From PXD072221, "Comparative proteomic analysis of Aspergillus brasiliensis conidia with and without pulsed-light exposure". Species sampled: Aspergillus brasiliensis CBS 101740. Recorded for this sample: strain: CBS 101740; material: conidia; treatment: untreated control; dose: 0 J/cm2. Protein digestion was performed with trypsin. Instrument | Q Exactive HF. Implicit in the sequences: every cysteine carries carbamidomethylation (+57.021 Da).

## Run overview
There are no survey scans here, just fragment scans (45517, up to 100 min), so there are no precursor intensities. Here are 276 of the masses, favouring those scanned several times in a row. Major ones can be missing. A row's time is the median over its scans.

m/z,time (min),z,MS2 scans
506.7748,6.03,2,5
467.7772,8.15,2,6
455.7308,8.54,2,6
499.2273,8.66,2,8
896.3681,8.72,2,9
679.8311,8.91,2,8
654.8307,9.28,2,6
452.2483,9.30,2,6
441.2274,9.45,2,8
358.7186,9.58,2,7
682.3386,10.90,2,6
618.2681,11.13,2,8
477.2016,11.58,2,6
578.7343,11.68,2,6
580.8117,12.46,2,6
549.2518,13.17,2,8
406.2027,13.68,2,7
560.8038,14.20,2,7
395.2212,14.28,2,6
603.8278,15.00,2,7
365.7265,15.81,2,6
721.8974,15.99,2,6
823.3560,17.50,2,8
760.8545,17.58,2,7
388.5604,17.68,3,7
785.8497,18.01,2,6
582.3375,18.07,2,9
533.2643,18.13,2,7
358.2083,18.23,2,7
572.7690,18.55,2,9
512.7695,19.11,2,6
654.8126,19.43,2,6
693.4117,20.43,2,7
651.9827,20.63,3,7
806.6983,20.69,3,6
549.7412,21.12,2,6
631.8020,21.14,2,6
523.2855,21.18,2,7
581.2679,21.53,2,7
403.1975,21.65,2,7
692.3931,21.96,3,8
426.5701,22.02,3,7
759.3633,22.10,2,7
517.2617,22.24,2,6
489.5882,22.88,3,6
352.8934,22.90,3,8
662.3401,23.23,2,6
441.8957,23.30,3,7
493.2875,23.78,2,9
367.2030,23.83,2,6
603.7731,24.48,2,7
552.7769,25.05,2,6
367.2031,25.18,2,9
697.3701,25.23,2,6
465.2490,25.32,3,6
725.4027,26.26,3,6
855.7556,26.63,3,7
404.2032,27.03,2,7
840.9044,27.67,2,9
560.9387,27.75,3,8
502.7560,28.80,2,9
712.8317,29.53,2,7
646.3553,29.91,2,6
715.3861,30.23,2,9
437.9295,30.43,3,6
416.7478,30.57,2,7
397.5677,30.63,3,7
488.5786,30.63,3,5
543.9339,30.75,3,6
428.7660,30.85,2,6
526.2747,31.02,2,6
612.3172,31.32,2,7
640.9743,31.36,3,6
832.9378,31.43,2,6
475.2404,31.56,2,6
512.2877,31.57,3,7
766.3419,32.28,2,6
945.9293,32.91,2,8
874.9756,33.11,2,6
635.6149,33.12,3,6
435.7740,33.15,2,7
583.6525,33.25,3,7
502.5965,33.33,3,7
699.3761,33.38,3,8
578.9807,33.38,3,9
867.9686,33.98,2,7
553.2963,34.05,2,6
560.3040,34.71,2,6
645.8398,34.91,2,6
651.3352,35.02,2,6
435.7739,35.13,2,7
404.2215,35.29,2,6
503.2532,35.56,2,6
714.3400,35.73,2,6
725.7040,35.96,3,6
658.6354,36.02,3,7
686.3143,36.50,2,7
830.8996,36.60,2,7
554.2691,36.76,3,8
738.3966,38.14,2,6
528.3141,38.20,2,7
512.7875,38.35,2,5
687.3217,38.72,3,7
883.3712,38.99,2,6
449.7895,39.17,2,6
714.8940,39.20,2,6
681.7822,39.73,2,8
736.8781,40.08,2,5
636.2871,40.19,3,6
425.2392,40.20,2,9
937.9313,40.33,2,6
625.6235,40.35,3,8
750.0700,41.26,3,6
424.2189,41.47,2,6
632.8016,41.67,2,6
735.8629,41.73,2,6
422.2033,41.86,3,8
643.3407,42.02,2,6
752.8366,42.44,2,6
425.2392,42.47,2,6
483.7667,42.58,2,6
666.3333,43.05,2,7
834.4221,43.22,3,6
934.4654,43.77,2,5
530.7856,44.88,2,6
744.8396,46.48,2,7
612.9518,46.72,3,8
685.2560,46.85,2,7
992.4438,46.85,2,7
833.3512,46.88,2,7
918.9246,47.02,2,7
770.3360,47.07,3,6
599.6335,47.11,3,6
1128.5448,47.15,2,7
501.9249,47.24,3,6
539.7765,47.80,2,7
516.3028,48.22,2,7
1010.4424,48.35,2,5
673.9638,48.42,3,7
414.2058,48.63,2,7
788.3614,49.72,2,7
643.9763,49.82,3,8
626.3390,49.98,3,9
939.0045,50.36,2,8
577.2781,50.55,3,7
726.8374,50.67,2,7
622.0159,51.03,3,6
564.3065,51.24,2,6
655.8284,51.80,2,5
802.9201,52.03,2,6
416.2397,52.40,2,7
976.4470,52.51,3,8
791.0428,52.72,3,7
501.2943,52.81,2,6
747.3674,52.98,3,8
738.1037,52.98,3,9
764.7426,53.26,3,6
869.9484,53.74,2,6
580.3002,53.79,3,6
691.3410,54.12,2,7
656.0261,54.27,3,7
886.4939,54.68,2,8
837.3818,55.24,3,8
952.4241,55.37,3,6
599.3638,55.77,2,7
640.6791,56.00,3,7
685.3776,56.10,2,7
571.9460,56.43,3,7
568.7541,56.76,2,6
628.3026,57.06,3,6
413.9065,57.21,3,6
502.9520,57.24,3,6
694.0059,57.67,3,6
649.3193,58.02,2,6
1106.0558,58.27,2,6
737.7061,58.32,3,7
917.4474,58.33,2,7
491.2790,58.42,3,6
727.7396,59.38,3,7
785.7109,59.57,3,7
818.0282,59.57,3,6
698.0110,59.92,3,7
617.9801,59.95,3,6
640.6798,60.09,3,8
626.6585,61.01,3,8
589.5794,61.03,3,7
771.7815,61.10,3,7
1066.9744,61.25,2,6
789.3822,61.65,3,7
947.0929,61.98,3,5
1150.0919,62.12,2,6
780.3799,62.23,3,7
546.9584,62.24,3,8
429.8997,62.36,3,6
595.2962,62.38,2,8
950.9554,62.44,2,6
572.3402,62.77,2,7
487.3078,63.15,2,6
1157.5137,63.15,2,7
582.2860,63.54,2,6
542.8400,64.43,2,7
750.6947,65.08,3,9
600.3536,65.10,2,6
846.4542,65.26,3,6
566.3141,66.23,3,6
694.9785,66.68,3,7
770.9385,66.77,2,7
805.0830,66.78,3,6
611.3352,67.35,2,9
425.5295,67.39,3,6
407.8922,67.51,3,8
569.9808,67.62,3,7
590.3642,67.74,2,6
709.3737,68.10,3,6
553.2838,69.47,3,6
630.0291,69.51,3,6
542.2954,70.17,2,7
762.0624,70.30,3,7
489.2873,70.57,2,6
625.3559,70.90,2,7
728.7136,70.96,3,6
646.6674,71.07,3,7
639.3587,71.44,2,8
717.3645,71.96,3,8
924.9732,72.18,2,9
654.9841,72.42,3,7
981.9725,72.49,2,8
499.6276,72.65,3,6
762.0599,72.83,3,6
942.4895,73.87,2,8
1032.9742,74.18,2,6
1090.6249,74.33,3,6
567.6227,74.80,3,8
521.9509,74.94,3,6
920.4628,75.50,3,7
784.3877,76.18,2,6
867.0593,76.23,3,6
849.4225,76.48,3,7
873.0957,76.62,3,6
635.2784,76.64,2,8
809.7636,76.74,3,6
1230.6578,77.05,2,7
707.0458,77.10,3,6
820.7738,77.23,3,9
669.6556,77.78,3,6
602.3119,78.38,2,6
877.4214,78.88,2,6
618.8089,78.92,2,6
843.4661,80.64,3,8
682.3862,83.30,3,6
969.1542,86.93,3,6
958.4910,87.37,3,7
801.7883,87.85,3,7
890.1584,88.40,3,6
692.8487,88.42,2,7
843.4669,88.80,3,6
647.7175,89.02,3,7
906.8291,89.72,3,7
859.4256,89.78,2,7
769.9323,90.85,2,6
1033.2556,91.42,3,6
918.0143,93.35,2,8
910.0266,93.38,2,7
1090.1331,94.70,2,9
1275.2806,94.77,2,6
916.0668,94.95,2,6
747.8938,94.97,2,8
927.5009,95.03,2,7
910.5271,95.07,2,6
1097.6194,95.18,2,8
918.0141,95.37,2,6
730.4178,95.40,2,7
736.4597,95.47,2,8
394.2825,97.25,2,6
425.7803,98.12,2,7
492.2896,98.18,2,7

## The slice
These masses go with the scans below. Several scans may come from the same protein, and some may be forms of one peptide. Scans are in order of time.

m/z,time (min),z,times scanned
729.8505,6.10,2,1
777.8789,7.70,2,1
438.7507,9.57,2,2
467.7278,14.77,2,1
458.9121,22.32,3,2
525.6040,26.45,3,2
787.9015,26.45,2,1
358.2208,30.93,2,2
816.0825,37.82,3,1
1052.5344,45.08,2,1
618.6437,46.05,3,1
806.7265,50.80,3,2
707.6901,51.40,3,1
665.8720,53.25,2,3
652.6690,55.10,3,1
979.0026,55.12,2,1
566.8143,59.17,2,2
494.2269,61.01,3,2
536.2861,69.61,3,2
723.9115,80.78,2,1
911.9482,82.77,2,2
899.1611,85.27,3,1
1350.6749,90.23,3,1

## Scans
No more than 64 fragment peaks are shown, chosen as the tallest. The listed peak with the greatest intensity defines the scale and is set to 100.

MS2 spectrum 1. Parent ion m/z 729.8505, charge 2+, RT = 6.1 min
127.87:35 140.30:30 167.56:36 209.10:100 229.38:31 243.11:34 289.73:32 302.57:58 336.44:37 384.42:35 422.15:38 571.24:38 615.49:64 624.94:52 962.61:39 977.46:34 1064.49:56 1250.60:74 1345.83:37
Ranking: {"HASVSGESQAAASTR": "60%"}
Protein: PSP1 C-terminal domain-containing protein (ASPBRDRAFT_193761, A0A1L9UU31), if the peptide is right
Identified fragments: 209.10 -> b2 | 977.46 -> y10 | 1064.49 -> y11 | 1250.60 -> y13

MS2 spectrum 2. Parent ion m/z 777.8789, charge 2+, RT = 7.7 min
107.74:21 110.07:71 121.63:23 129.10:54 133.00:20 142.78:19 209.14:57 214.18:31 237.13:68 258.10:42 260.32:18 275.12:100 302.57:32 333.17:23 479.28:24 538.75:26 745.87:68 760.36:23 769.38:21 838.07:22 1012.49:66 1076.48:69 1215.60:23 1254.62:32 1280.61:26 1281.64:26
Ranking: {"HVNKPPVSGGEM[Oxidation]MR": "30%", "HVNKPPVSGGEMM[Oxidation]R": "30%"}
Too few site-determining ions to place the modification firmly.
Protein: Fimbrin (ASPBRDRAFT_59044, A0A1L9U7G7), if the peptide is right
Identified fragments, taking the likeliest candidate: 110.07 -> immonium H | 209.14 -> a2 | 237.13 -> b2 | 333.17 -> b3-H2O | 479.28 -> b4 | 538.75 -> y10++ | 745.87 -> prec-CH4SO++ | 769.38 -> prec-NH3++ | 1012.49 -> y10-CH4SO | 1076.48 -> y10 | 1254.62 -> y12-CH4SO

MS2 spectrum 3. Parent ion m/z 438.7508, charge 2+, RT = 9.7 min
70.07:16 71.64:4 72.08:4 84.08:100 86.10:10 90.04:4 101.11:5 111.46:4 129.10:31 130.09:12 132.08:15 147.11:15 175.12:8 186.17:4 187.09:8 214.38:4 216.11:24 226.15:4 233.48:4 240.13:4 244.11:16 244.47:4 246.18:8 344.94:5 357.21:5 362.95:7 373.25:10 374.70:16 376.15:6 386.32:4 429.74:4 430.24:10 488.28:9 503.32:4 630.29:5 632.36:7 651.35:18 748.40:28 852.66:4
Ranking: {"KPYDVVR": "99%"}
Protein: Fimbrin (ASPBRDRAFT_59044, A0A1L9U7G7)
Identified fragments: 70.07 -> immonium P | 72.08 -> immonium V | 84.08 -> immonium K-NH3 | 101.11 -> a1 | 175.12 -> y1 | 226.15 -> b2 | 373.25 -> y3 | 374.70 -> y6++ | 376.15 -> internal PYD | 429.74 -> prec-H2O++ | 488.28 -> y4 | 651.35 -> y5 | 748.40 -> y6

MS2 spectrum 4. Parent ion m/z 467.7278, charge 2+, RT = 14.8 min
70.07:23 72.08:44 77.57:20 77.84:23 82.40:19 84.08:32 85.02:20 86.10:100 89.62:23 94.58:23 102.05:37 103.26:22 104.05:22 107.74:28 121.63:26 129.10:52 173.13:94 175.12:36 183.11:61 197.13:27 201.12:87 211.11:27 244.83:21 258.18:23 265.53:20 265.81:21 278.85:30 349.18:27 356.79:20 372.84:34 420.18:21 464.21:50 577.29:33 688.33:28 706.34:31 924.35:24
Ranking: {"EVELDSSR": "99%"}
Protein: Fimbrin (ASPBRDRAFT_59044, A0A1L9U7G7)
Identified fragments: 72.08 -> immonium V | 86.10 -> immonium L/I | 102.05 -> a1 | 175.12 -> y1 | 201.12 -> a2 | 211.11 -> b2-H2O | 349.18 -> y3 | 464.21 -> y4 | 577.29 -> y5 | 688.33 -> y6-H2O | 706.34 -> y6

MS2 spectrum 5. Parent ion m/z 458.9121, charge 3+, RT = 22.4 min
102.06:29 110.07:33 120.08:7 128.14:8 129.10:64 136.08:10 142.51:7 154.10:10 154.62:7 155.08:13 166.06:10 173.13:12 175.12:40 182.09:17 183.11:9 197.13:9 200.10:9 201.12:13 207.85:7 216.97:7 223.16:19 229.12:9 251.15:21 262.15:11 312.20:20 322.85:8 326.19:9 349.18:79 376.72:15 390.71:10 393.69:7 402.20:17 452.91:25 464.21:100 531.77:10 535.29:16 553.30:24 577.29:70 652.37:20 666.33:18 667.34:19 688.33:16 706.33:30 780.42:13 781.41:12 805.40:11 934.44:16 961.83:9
Compared with scan 4, the neutral mass is about 440.27 Da heavier. Shared peaks include that scan's y1, y3, y4, y5 and y6.
Ranking: {"QALKEVELDSSR": "99%"}
Protein: Fimbrin (ASPBRDRAFT_59044, A0A1L9U7G7)
Identified fragments: 102.06 -> immonium E | 175.12 -> y1 | 182.09 -> b2-H2O | 200.10 -> b2 | 201.12 -> internal EV-CO | 229.12 -> internal EV | 262.15 -> y2 | 326.19 -> b6-H2O++ | 349.18 -> y3 | 390.71 -> b7-H2O++ | 452.91 -> prec-H2O+++ | 464.21 -> y4 | 531.77 -> y9++ | 553.30 -> b5-NH3 | 577.29 -> y5 | 652.37 -> b6-NH3 | 688.33 -> y6-H2O | 706.33 -> y6 | 780.42 -> b7-H2O | 781.41 -> b7-NH3 | 805.40 -> y7 | 934.44 -> y8

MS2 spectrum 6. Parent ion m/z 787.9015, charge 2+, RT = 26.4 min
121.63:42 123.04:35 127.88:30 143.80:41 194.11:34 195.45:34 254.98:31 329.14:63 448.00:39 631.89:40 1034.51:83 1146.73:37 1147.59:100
Ranking: {"AEQVLTNADKLGCR": "60%"}
Protein: Fimbrin (ASPBRDRAFT_59044, A0A1L9U7G7), if the peptide is right
Identified fragments: 329.14 -> b3 | 1034.51 -> y9 | 1147.59 -> y10

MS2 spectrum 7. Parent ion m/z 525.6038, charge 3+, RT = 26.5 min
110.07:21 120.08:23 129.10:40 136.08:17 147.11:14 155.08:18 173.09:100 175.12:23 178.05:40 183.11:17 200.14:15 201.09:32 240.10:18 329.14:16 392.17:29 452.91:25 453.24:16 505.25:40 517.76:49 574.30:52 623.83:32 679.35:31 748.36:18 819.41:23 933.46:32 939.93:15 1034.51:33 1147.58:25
Ranking: {"AEQVLTNADKLGCR": "99%"}
Protein: Fimbrin (ASPBRDRAFT_59044, A0A1L9U7G7)
Identified fragments: 173.09 -> a2 | 175.12 -> y1 | 201.09 -> b2 | 329.14 -> b3 | 392.17 -> y3 | 505.25 -> y4 | 517.76 -> y9++ | 574.30 -> y10++ | 623.83 -> y11++ | 679.35 -> y12-NH3++ | 748.36 -> y6 | 819.41 -> y7 | 933.46 -> y8 | 1034.51 -> y9 | 1147.58 -> y10

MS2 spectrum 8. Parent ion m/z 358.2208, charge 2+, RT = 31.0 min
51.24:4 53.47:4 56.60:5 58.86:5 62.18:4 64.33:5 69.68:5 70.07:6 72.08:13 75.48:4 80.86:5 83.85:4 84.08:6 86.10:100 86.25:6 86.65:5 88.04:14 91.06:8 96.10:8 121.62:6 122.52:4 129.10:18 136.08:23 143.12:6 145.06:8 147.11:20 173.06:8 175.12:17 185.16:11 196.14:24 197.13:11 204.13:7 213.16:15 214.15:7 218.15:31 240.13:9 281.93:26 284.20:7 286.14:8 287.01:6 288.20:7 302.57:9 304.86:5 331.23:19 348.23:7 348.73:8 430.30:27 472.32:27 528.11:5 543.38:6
Ranking: {"DGLVLAK": "98%"}
Protein: Fimbrin (ASPBRDRAFT_59044, A0A1L9U7G7)
Identified fragments: 72.08 -> immonium V | 84.08 -> immonium K-NH3 | 86.10 -> immonium L/I | 88.04 -> a1 | 129.10 -> y1-H2O | 145.06 -> a2 | 147.11 -> y1 | 173.06 -> b2 | 185.16 -> internal LV-CO | 213.16 -> internal LV | 218.15 -> y2 | 284.20 -> internal VLA | 286.14 -> b3 | 331.23 -> y3 | 430.30 -> y4 | 543.38 -> y5

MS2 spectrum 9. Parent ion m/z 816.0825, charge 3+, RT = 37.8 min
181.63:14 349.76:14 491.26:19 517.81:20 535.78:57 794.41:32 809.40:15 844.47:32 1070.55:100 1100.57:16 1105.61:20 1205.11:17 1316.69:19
Ranking: {"IRELNAFHM[Oxidation]TENNNIVINSAK picked at isotope +2": "35%", "IRELNAFHM[Oxidation]TENNN[Deamidated]IVINSAK picked at isotope +1": "5%", "IRELNAFHM[Oxidation]TEN[Deamidated]NNIVINSAK picked at isotope +1": "5%", "IRELNAFHM[Oxidation]TENN[Deamidated]NIVINSAK picked at isotope +1": "5%"}
The extra dalton could be deamidation or an isotope peak.
Protein: Fimbrin (ASPBRDRAFT_59044, A0A1L9U7G7), if the peptide is right
Identified fragments, taking the likeliest candidate: 491.26 -> b8++ | 809.40 -> prec-H2O+++ | 844.47 -> b7 | 1070.55 -> b18++ | 1316.69 -> y12

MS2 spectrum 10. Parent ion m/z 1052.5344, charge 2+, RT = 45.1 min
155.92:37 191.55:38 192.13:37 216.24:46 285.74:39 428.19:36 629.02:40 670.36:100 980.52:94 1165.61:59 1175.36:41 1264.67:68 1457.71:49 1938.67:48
Ranking: {"QGQNGAANVVNAPGGVPGLNNR": "60%"}
Protein: PSP1 C-terminal domain-containing protein (ASPBRDRAFT_193761, A0A1L9UU31), if the peptide is right
Identified fragments: 428.19 -> b4 | 670.36 -> y6 | 980.52 -> y10 | 1165.61 -> y12 | 1264.67 -> y13

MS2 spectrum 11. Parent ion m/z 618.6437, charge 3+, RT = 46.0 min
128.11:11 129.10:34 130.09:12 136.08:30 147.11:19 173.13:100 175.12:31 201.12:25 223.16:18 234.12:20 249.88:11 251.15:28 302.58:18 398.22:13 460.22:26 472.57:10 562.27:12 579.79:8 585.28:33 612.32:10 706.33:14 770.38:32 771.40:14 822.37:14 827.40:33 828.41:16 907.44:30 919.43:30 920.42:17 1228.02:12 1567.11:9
Ranking: {"TVELDEFLHGTATQHR": "90%"}
Protein: Gelsolin-like domain-containing protein (ASPBRDRAFT_124819, A0A1L9UKH8)
Identified fragments: 173.13 -> a2 | 175.12 -> y1 | 201.12 -> b2 | 223.16 -> internal LH-CO | 251.15 -> internal LH | 398.22 -> internal FLH | 562.27 -> b10-H2O++ | 612.32 -> y5 | 706.33 -> y12++ | 770.38 -> y7 | 827.40 -> y14++ | 907.44 -> y8

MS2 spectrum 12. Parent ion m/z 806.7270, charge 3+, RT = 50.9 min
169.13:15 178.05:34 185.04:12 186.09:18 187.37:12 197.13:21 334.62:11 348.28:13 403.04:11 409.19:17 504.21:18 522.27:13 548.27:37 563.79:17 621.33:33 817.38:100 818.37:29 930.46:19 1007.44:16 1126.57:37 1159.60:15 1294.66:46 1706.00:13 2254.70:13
Ranking: {"FASM[Oxidation]QSQAASVPAPVLPGN[Deamidated]GAGTSR": "60%"}
Protein: Fimbrin (ASPBRDRAFT_59044, A0A1L9U7G7), if the peptide is right
Identified fragments: 169.13 -> internal VP-CO | 186.09 -> internal GAG | 197.13 -> internal VP | 409.19 -> y9++ | 548.27 -> y6 | 563.79 -> y12++ | 930.46 -> y10 | 1126.57 -> y12 | 1294.66 -> y14

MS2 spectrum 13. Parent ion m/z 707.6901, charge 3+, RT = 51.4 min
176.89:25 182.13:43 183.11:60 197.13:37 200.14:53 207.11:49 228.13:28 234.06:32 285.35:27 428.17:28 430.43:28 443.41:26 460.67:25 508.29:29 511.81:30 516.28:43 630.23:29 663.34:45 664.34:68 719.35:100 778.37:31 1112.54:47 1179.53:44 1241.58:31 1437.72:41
Ranking: {"QVEVDLPVESDASHVANVGR": "90%"}
Protein: F-actin-capping protein subunit beta (ASPBRDRAFT_193635, A0A1L9UTT7)
Identified fragments: 200.14 -> a2 | 228.13 -> b2 | 516.28 -> y5 | 719.35 -> y14++ | 1112.54 -> y11 | 1241.58 -> y12 | 1437.72 -> y14

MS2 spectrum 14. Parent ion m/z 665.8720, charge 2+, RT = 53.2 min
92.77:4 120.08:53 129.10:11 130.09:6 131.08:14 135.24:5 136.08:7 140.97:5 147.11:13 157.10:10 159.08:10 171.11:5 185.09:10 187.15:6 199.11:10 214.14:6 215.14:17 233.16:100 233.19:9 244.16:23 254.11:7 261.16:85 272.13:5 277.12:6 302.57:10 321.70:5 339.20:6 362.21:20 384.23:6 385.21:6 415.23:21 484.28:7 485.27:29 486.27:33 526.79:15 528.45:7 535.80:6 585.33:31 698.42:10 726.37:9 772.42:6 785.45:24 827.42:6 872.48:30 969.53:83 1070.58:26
Ranking: {"FLTPSSLVAGNPK": "99%"}
Protein: Fimbrin (ASPBRDRAFT_59044, A0A1L9U7G7)
Identified fragments: 120.08 -> immonium F | 129.10 -> y1-H2O | 130.09 -> y1-NH3 | 147.11 -> y1 | 157.10 -> internal PS-CO | 171.11 -> internal VA | 185.09 -> internal PS | 187.15 -> internal LT-CO | 199.11 -> internal TP | 215.14 -> internal LT | 233.16 -> a2 | 244.16 -> y2 | 254.11 -> internal PSS-H2O | 261.16 -> b2 | 272.13 -> internal PSS | 362.21 -> b3 | 385.21 -> internal PSSL | 415.23 -> y4 | 484.28 -> internal PSSLV | 485.27 -> y10++ | 486.27 -> y5 | 526.79 -> y11-H2O++ | 535.80 -> y11++ | 585.33 -> y6 | 698.42 -> y7 | 785.45 -> y8 | 872.48 -> y9 | 969.53 -> y10 | 1070.58 -> y11

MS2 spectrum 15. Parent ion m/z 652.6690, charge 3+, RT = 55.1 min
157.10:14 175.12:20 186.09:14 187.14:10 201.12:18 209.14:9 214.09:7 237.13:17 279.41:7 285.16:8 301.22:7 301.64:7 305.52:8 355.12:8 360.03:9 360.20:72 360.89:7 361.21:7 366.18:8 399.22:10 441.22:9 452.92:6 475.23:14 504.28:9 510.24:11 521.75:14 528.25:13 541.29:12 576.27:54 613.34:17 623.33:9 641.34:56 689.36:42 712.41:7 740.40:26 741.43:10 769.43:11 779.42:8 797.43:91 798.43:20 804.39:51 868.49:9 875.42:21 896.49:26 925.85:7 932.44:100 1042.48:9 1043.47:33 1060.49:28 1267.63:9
Ranking: {"HVGFSLVGVQGADITDGQR": "99%"}
Protein: Fimbrin (ASPBRDRAFT_59044, A0A1L9U7G7)
Identified fragments: 157.10 -> internal VG | 175.12 -> y1 | 186.09 -> internal QG | 201.12 -> internal SL | 209.14 -> a2 | 237.13 -> b2 | 285.16 -> internal GVQ | 360.20 -> y3 | 399.22 -> b8++ | 441.22 -> b4 | 475.23 -> y4 | 510.24 -> b5-H2O | 521.75 -> y10-H2O++ | 528.25 -> b5 | 541.29 -> b11++ | 576.27 -> y5 | 613.34 -> a6 | 623.33 -> b6-H2O | 641.34 -> b6 | 689.36 -> y6 | 712.41 -> a7 | 740.40 -> b7 | 779.42 -> b8-H2O | 797.43 -> b8 | 804.39 -> y7 | 875.42 -> y8 | 896.49 -> b9 | 932.44 -> y9 | 1042.48 -> y10-H2O | 1043.47 -> y10-NH3 | 1060.49 -> y10 | 1267.63 -> b13

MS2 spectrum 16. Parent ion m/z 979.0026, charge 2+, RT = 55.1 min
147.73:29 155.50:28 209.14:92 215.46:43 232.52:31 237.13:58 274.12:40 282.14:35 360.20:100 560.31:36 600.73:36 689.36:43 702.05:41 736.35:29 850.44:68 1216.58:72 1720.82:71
Ranking: {"HVGFSLVGVQGADITDGQR picked at isotope +1": "60%"}
Protein: Fimbrin (ASPBRDRAFT_59044, A0A1L9U7G7), if the peptide is right
Identified fragments: 209.14 -> a2 | 237.13 -> b2 | 360.20 -> y3 | 689.36 -> y6 | 1216.58 -> y12

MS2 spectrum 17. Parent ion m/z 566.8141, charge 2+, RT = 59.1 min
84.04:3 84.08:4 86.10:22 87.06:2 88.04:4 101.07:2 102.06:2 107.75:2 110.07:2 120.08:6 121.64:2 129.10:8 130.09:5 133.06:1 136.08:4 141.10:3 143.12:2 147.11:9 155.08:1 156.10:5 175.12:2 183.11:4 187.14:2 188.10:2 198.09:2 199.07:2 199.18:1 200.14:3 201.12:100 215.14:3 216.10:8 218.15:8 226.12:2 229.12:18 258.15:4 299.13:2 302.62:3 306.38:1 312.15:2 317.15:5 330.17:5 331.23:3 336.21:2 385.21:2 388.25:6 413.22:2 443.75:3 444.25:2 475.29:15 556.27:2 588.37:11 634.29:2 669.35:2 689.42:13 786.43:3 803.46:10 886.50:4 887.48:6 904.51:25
Ranking: {"DITNTLSGLAK": "99%"}
Protein: Fimbrin (ASPBRDRAFT_59044, A0A1L9U7G7)
Identified fragments: 84.08 -> immonium K-NH3 | 86.10 -> immonium L/I | 87.06 -> immonium N | 88.04 -> a1 | 129.10 -> y1-H2O | 130.09 -> y1-NH3 | 147.11 -> y1 | 187.14 -> internal IT-CO | 188.10 -> internal TN-CO | 198.09 -> internal TN-H2O | 200.14 -> y2-H2O | 201.12 -> a2 | 215.14 -> internal IT | 216.10 -> internal TN | 218.15 -> y2 | 229.12 -> b2 | 258.15 -> internal LSG | 299.13 -> internal TNT-H2O | 312.15 -> b3-H2O | 317.15 -> internal TNT | 330.17 -> b3 | 331.23 -> y3 | 336.21 -> y7-H2O++ | 388.25 -> y4 | 443.75 -> y9-H2O++ | 444.25 -> y9-NH3++ | 475.29 -> y5 | 588.37 -> y6 | 689.42 -> y7 | 786.43 -> y8-NH3 | 803.46 -> y8 | 886.50 -> y9-H2O | 887.48 -> y9-NH3 | 904.51 -> y9

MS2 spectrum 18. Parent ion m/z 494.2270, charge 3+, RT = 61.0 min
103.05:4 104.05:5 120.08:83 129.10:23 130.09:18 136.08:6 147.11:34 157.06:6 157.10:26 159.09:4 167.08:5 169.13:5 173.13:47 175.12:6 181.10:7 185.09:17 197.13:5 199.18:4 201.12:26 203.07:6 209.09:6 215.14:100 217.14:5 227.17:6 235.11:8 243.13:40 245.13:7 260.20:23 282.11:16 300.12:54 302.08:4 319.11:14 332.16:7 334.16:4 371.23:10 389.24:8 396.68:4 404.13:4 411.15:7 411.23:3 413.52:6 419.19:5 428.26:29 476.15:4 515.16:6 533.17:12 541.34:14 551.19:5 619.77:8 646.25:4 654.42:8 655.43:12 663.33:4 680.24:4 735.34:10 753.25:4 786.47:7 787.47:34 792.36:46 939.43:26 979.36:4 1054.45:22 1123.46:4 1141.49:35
Ranking: no peptide assigned

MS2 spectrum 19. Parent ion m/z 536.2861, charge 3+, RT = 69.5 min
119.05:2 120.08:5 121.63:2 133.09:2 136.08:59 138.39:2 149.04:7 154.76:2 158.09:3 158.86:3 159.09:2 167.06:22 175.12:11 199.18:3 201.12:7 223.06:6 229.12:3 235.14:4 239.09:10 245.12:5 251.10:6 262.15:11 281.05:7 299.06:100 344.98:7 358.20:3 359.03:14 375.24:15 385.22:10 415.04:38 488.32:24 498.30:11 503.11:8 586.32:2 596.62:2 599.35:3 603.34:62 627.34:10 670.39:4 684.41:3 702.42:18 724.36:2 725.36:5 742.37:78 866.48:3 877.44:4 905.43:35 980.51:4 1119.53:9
Ranking: {"RVELEDYVDLISR": "99%"}
Protein: Fimbrin (ASPBRDRAFT_59044, A0A1L9U7G7)
Identified fragments: 120.08 -> b2-NH3++ | 136.08 -> immonium Y | 158.09 -> y1-NH3 | 175.12 -> y1 | 201.12 -> internal IS | 229.12 -> internal VE | 245.12 -> y2-NH3 | 262.15 -> y2 | 358.20 -> y3-NH3 | 375.24 -> y3 | 385.22 -> b3 | 488.32 -> y4 | 498.30 -> b4 | 586.32 -> y5-NH3 | 599.35 -> a5 | 603.34 -> y5 | 627.34 -> b5 | 702.42 -> y6 | 724.36 -> b6-H2O | 742.37 -> b6 | 877.44 -> a7 | 905.43 -> b7 | 980.51 -> y8 | 1119.53 -> b9

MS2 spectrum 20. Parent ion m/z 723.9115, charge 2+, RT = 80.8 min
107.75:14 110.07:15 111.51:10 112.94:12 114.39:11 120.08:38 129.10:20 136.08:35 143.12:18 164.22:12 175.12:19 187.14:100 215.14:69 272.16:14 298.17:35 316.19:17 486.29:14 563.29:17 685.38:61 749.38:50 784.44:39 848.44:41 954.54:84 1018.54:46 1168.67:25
Ranking: {"TLTLGLVWQLM[Oxidation]R": "99%"}
Protein: Fimbrin (ASPBRDRAFT_59044, A0A1L9U7G7)
Identified fragments: 175.12 -> y1 | 187.14 -> a2 | 215.14 -> b2 | 272.16 -> internal TLG | 298.17 -> b3-H2O | 316.19 -> b3 | 486.29 -> b5 | 563.29 -> y4 | 685.38 -> y5-CH4SO | 749.38 -> y5 | 784.44 -> y6-CH4SO | 848.44 -> y6 | 954.54 -> y8-CH4SO | 1018.54 -> y8

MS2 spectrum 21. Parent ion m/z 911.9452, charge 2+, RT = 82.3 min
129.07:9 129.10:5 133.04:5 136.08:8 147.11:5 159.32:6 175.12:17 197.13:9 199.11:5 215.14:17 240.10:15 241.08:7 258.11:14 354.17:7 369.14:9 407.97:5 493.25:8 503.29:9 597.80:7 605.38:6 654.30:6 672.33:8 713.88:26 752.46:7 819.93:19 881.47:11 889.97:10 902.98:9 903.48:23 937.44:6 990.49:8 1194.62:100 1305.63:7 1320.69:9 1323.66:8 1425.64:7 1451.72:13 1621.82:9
Ranking: {"EIEQEPSEEFLGLFR": "99%"}
Protein: Gelsolin-like domain-containing protein (ASPBRDRAFT_124819, A0A1L9UKH8)
Identified fragments: 175.12 -> y1 | 215.14 -> a2 | 240.10 -> internal EQ-H2O | 258.11 -> internal EQ | 354.17 -> b3-H2O | 605.38 -> y5 | 1194.62 -> y10 | 1323.66 -> y11 | 1451.72 -> y12

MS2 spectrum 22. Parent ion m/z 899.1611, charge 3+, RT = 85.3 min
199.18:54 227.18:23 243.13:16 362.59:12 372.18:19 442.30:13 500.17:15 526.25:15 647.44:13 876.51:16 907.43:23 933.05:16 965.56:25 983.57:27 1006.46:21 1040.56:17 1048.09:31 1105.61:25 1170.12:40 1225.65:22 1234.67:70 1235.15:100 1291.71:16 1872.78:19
Ranking: {"LLEEDETLEQFLRLPPEQILLR picked at isotope +1": "90%"}
Protein: Fimbrin (ASPBRDRAFT_59044, A0A1L9U7G7)
Identified fragments: 199.18 -> a2 | 227.18 -> b2 | 243.13 -> internal LE | 372.18 -> internal LEE | 876.51 -> y14++ | 933.05 -> y15++ | 965.56 -> y8 | 983.57 -> y16++ | 1048.09 -> y17++ | 1105.61 -> y18++ | 1170.12 -> y19++ | 1225.65 -> y20-H2O++

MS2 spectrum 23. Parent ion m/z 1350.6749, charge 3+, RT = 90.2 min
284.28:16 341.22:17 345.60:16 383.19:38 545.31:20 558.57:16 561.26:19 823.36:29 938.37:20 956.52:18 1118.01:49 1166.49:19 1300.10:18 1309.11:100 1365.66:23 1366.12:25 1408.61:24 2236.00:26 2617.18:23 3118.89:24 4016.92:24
Ranking: {"LNLAFVANLFNTIPGLDPITEEEKLEVEDFDAEGER picked at isotope +2": "70%", "LNLAFVAN[Deamidated]LFNTIPGLDPITEEEKLEVEDFDAEGER picked at isotope +1": "10%", "LNLAFVANLFN[Deamidated]TIPGLDPITEEEKLEVEDFDAEGER picked at isotope +1": "10%"}
The extra dalton could be deamidation or an isotope peak.
Protein: Fimbrin (ASPBRDRAFT_59044, A0A1L9U7G7)
Identified fragments, taking the likeliest candidate: 341.22 -> b3 | 383.19 -> internal PGLD | 561.26 -> y5 | 823.36 -> y7 | 938.37 -> y8 | 1118.01 -> y19++ | 1166.49 -> y10 | 1300.10 -> y23-H2O++ | 1309.11 -> y23++ | 1365.66 -> y24++ | 1408.61 -> y12 | 2617.18 -> y23

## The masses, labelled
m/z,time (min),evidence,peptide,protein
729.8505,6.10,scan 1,HASVSGESQAAASTR (uncertain),"PSP1 C-terminal domain-containing protein (A0A1L9UU31), if the peptide is right"
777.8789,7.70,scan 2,HVNKPPVSGGEM[Oxidation]MR (only a guess),"Fimbrin (A0A1L9U7G7), if the peptide is right"
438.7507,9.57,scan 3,KPYDVVR,Fimbrin (A0A1L9U7G7)
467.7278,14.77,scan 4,EVELDSSR,Fimbrin (A0A1L9U7G7)
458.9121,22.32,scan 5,QALKEVELDSSR,Fimbrin (A0A1L9U7G7)
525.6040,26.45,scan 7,AEQVLTNADKLGCR,Fimbrin (A0A1L9U7G7)
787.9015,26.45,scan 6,AEQVLTNADKLGCR (uncertain),"Fimbrin (A0A1L9U7G7), if the peptide is right"
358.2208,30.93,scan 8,DGLVLAK,Fimbrin (A0A1L9U7G7)
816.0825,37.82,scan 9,IRELNAFHM[Oxidation]TENNNIVINSAK picked at isotope +2 (only a guess),"Fimbrin (A0A1L9U7G7), if the peptide is right"
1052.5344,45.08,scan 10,QGQNGAANVVNAPGGVPGLNNR (uncertain),"PSP1 C-terminal domain-containing protein (A0A1L9UU31), if the peptide is right"
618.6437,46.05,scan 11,TVELDEFLHGTATQHR,Gelsolin-like domain-containing protein (A0A1L9UKH8)
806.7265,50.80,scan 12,FASM[Oxidation]QSQAASVPAPVLPGN[Deamidated]GAGTSR (uncertain),"Fimbrin (A0A1L9U7G7), if the peptide is right"
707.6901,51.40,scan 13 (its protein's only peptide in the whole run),QVEVDLPVESDASHVANVGR,F-actin-capping protein subunit beta (A0A1L9UTT7) (rests on one peptide)
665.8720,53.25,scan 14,FLTPSSLVAGNPK,Fimbrin (A0A1L9U7G7)
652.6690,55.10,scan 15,HVGFSLVGVQGADITDGQR,Fimbrin (A0A1L9U7G7)
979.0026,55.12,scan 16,HVGFSLVGVQGADITDGQR picked at isotope +1 (uncertain),"Fimbrin (A0A1L9U7G7), if the peptide is right"
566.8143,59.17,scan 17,DITNTLSGLAK,Fimbrin (A0A1L9U7G7)
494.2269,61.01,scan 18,unassigned,-
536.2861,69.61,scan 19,RVELEDYVDLISR,Fimbrin (A0A1L9U7G7)
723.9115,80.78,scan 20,TLTLGLVWQLM[Oxidation]R,Fimbrin (A0A1L9U7G7)
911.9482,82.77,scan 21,EIEQEPSEEFLGLFR,Gelsolin-like domain-containing protein (A0A1L9UKH8)
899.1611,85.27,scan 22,LLEEDETLEQFLRLPPEQILLR picked at isotope +1,Fimbrin (A0A1L9U7G7)
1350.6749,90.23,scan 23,LNLAFVANLFNTIPGLDPITEEEKLEVEDFDAEGER picked at isotope +2 (uncertain),Fimbrin (A0A1L9U7G7)

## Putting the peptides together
- Scans 3, 4, 5, 7, 8, 14, 15, 17, 19, 20, 22 and 23: 12 peptides of Fimbrin (ASPBRDRAFT_59044, A0A1L9U7G7). These scans cover residues 54-85, 177-183, 274-295, 349-362, 364-412, 488-518 and 520-530 of its 647 residues. Scans 2, 6, 9, 12 and 16 may belong here too.
- Scans 11 and 21: 2 peptides of Gelsolin-like domain-containing protein (ASPBRDRAFT_124819, A0A1L9UKH8). These scans cover residues 116-146 of its 388 residues.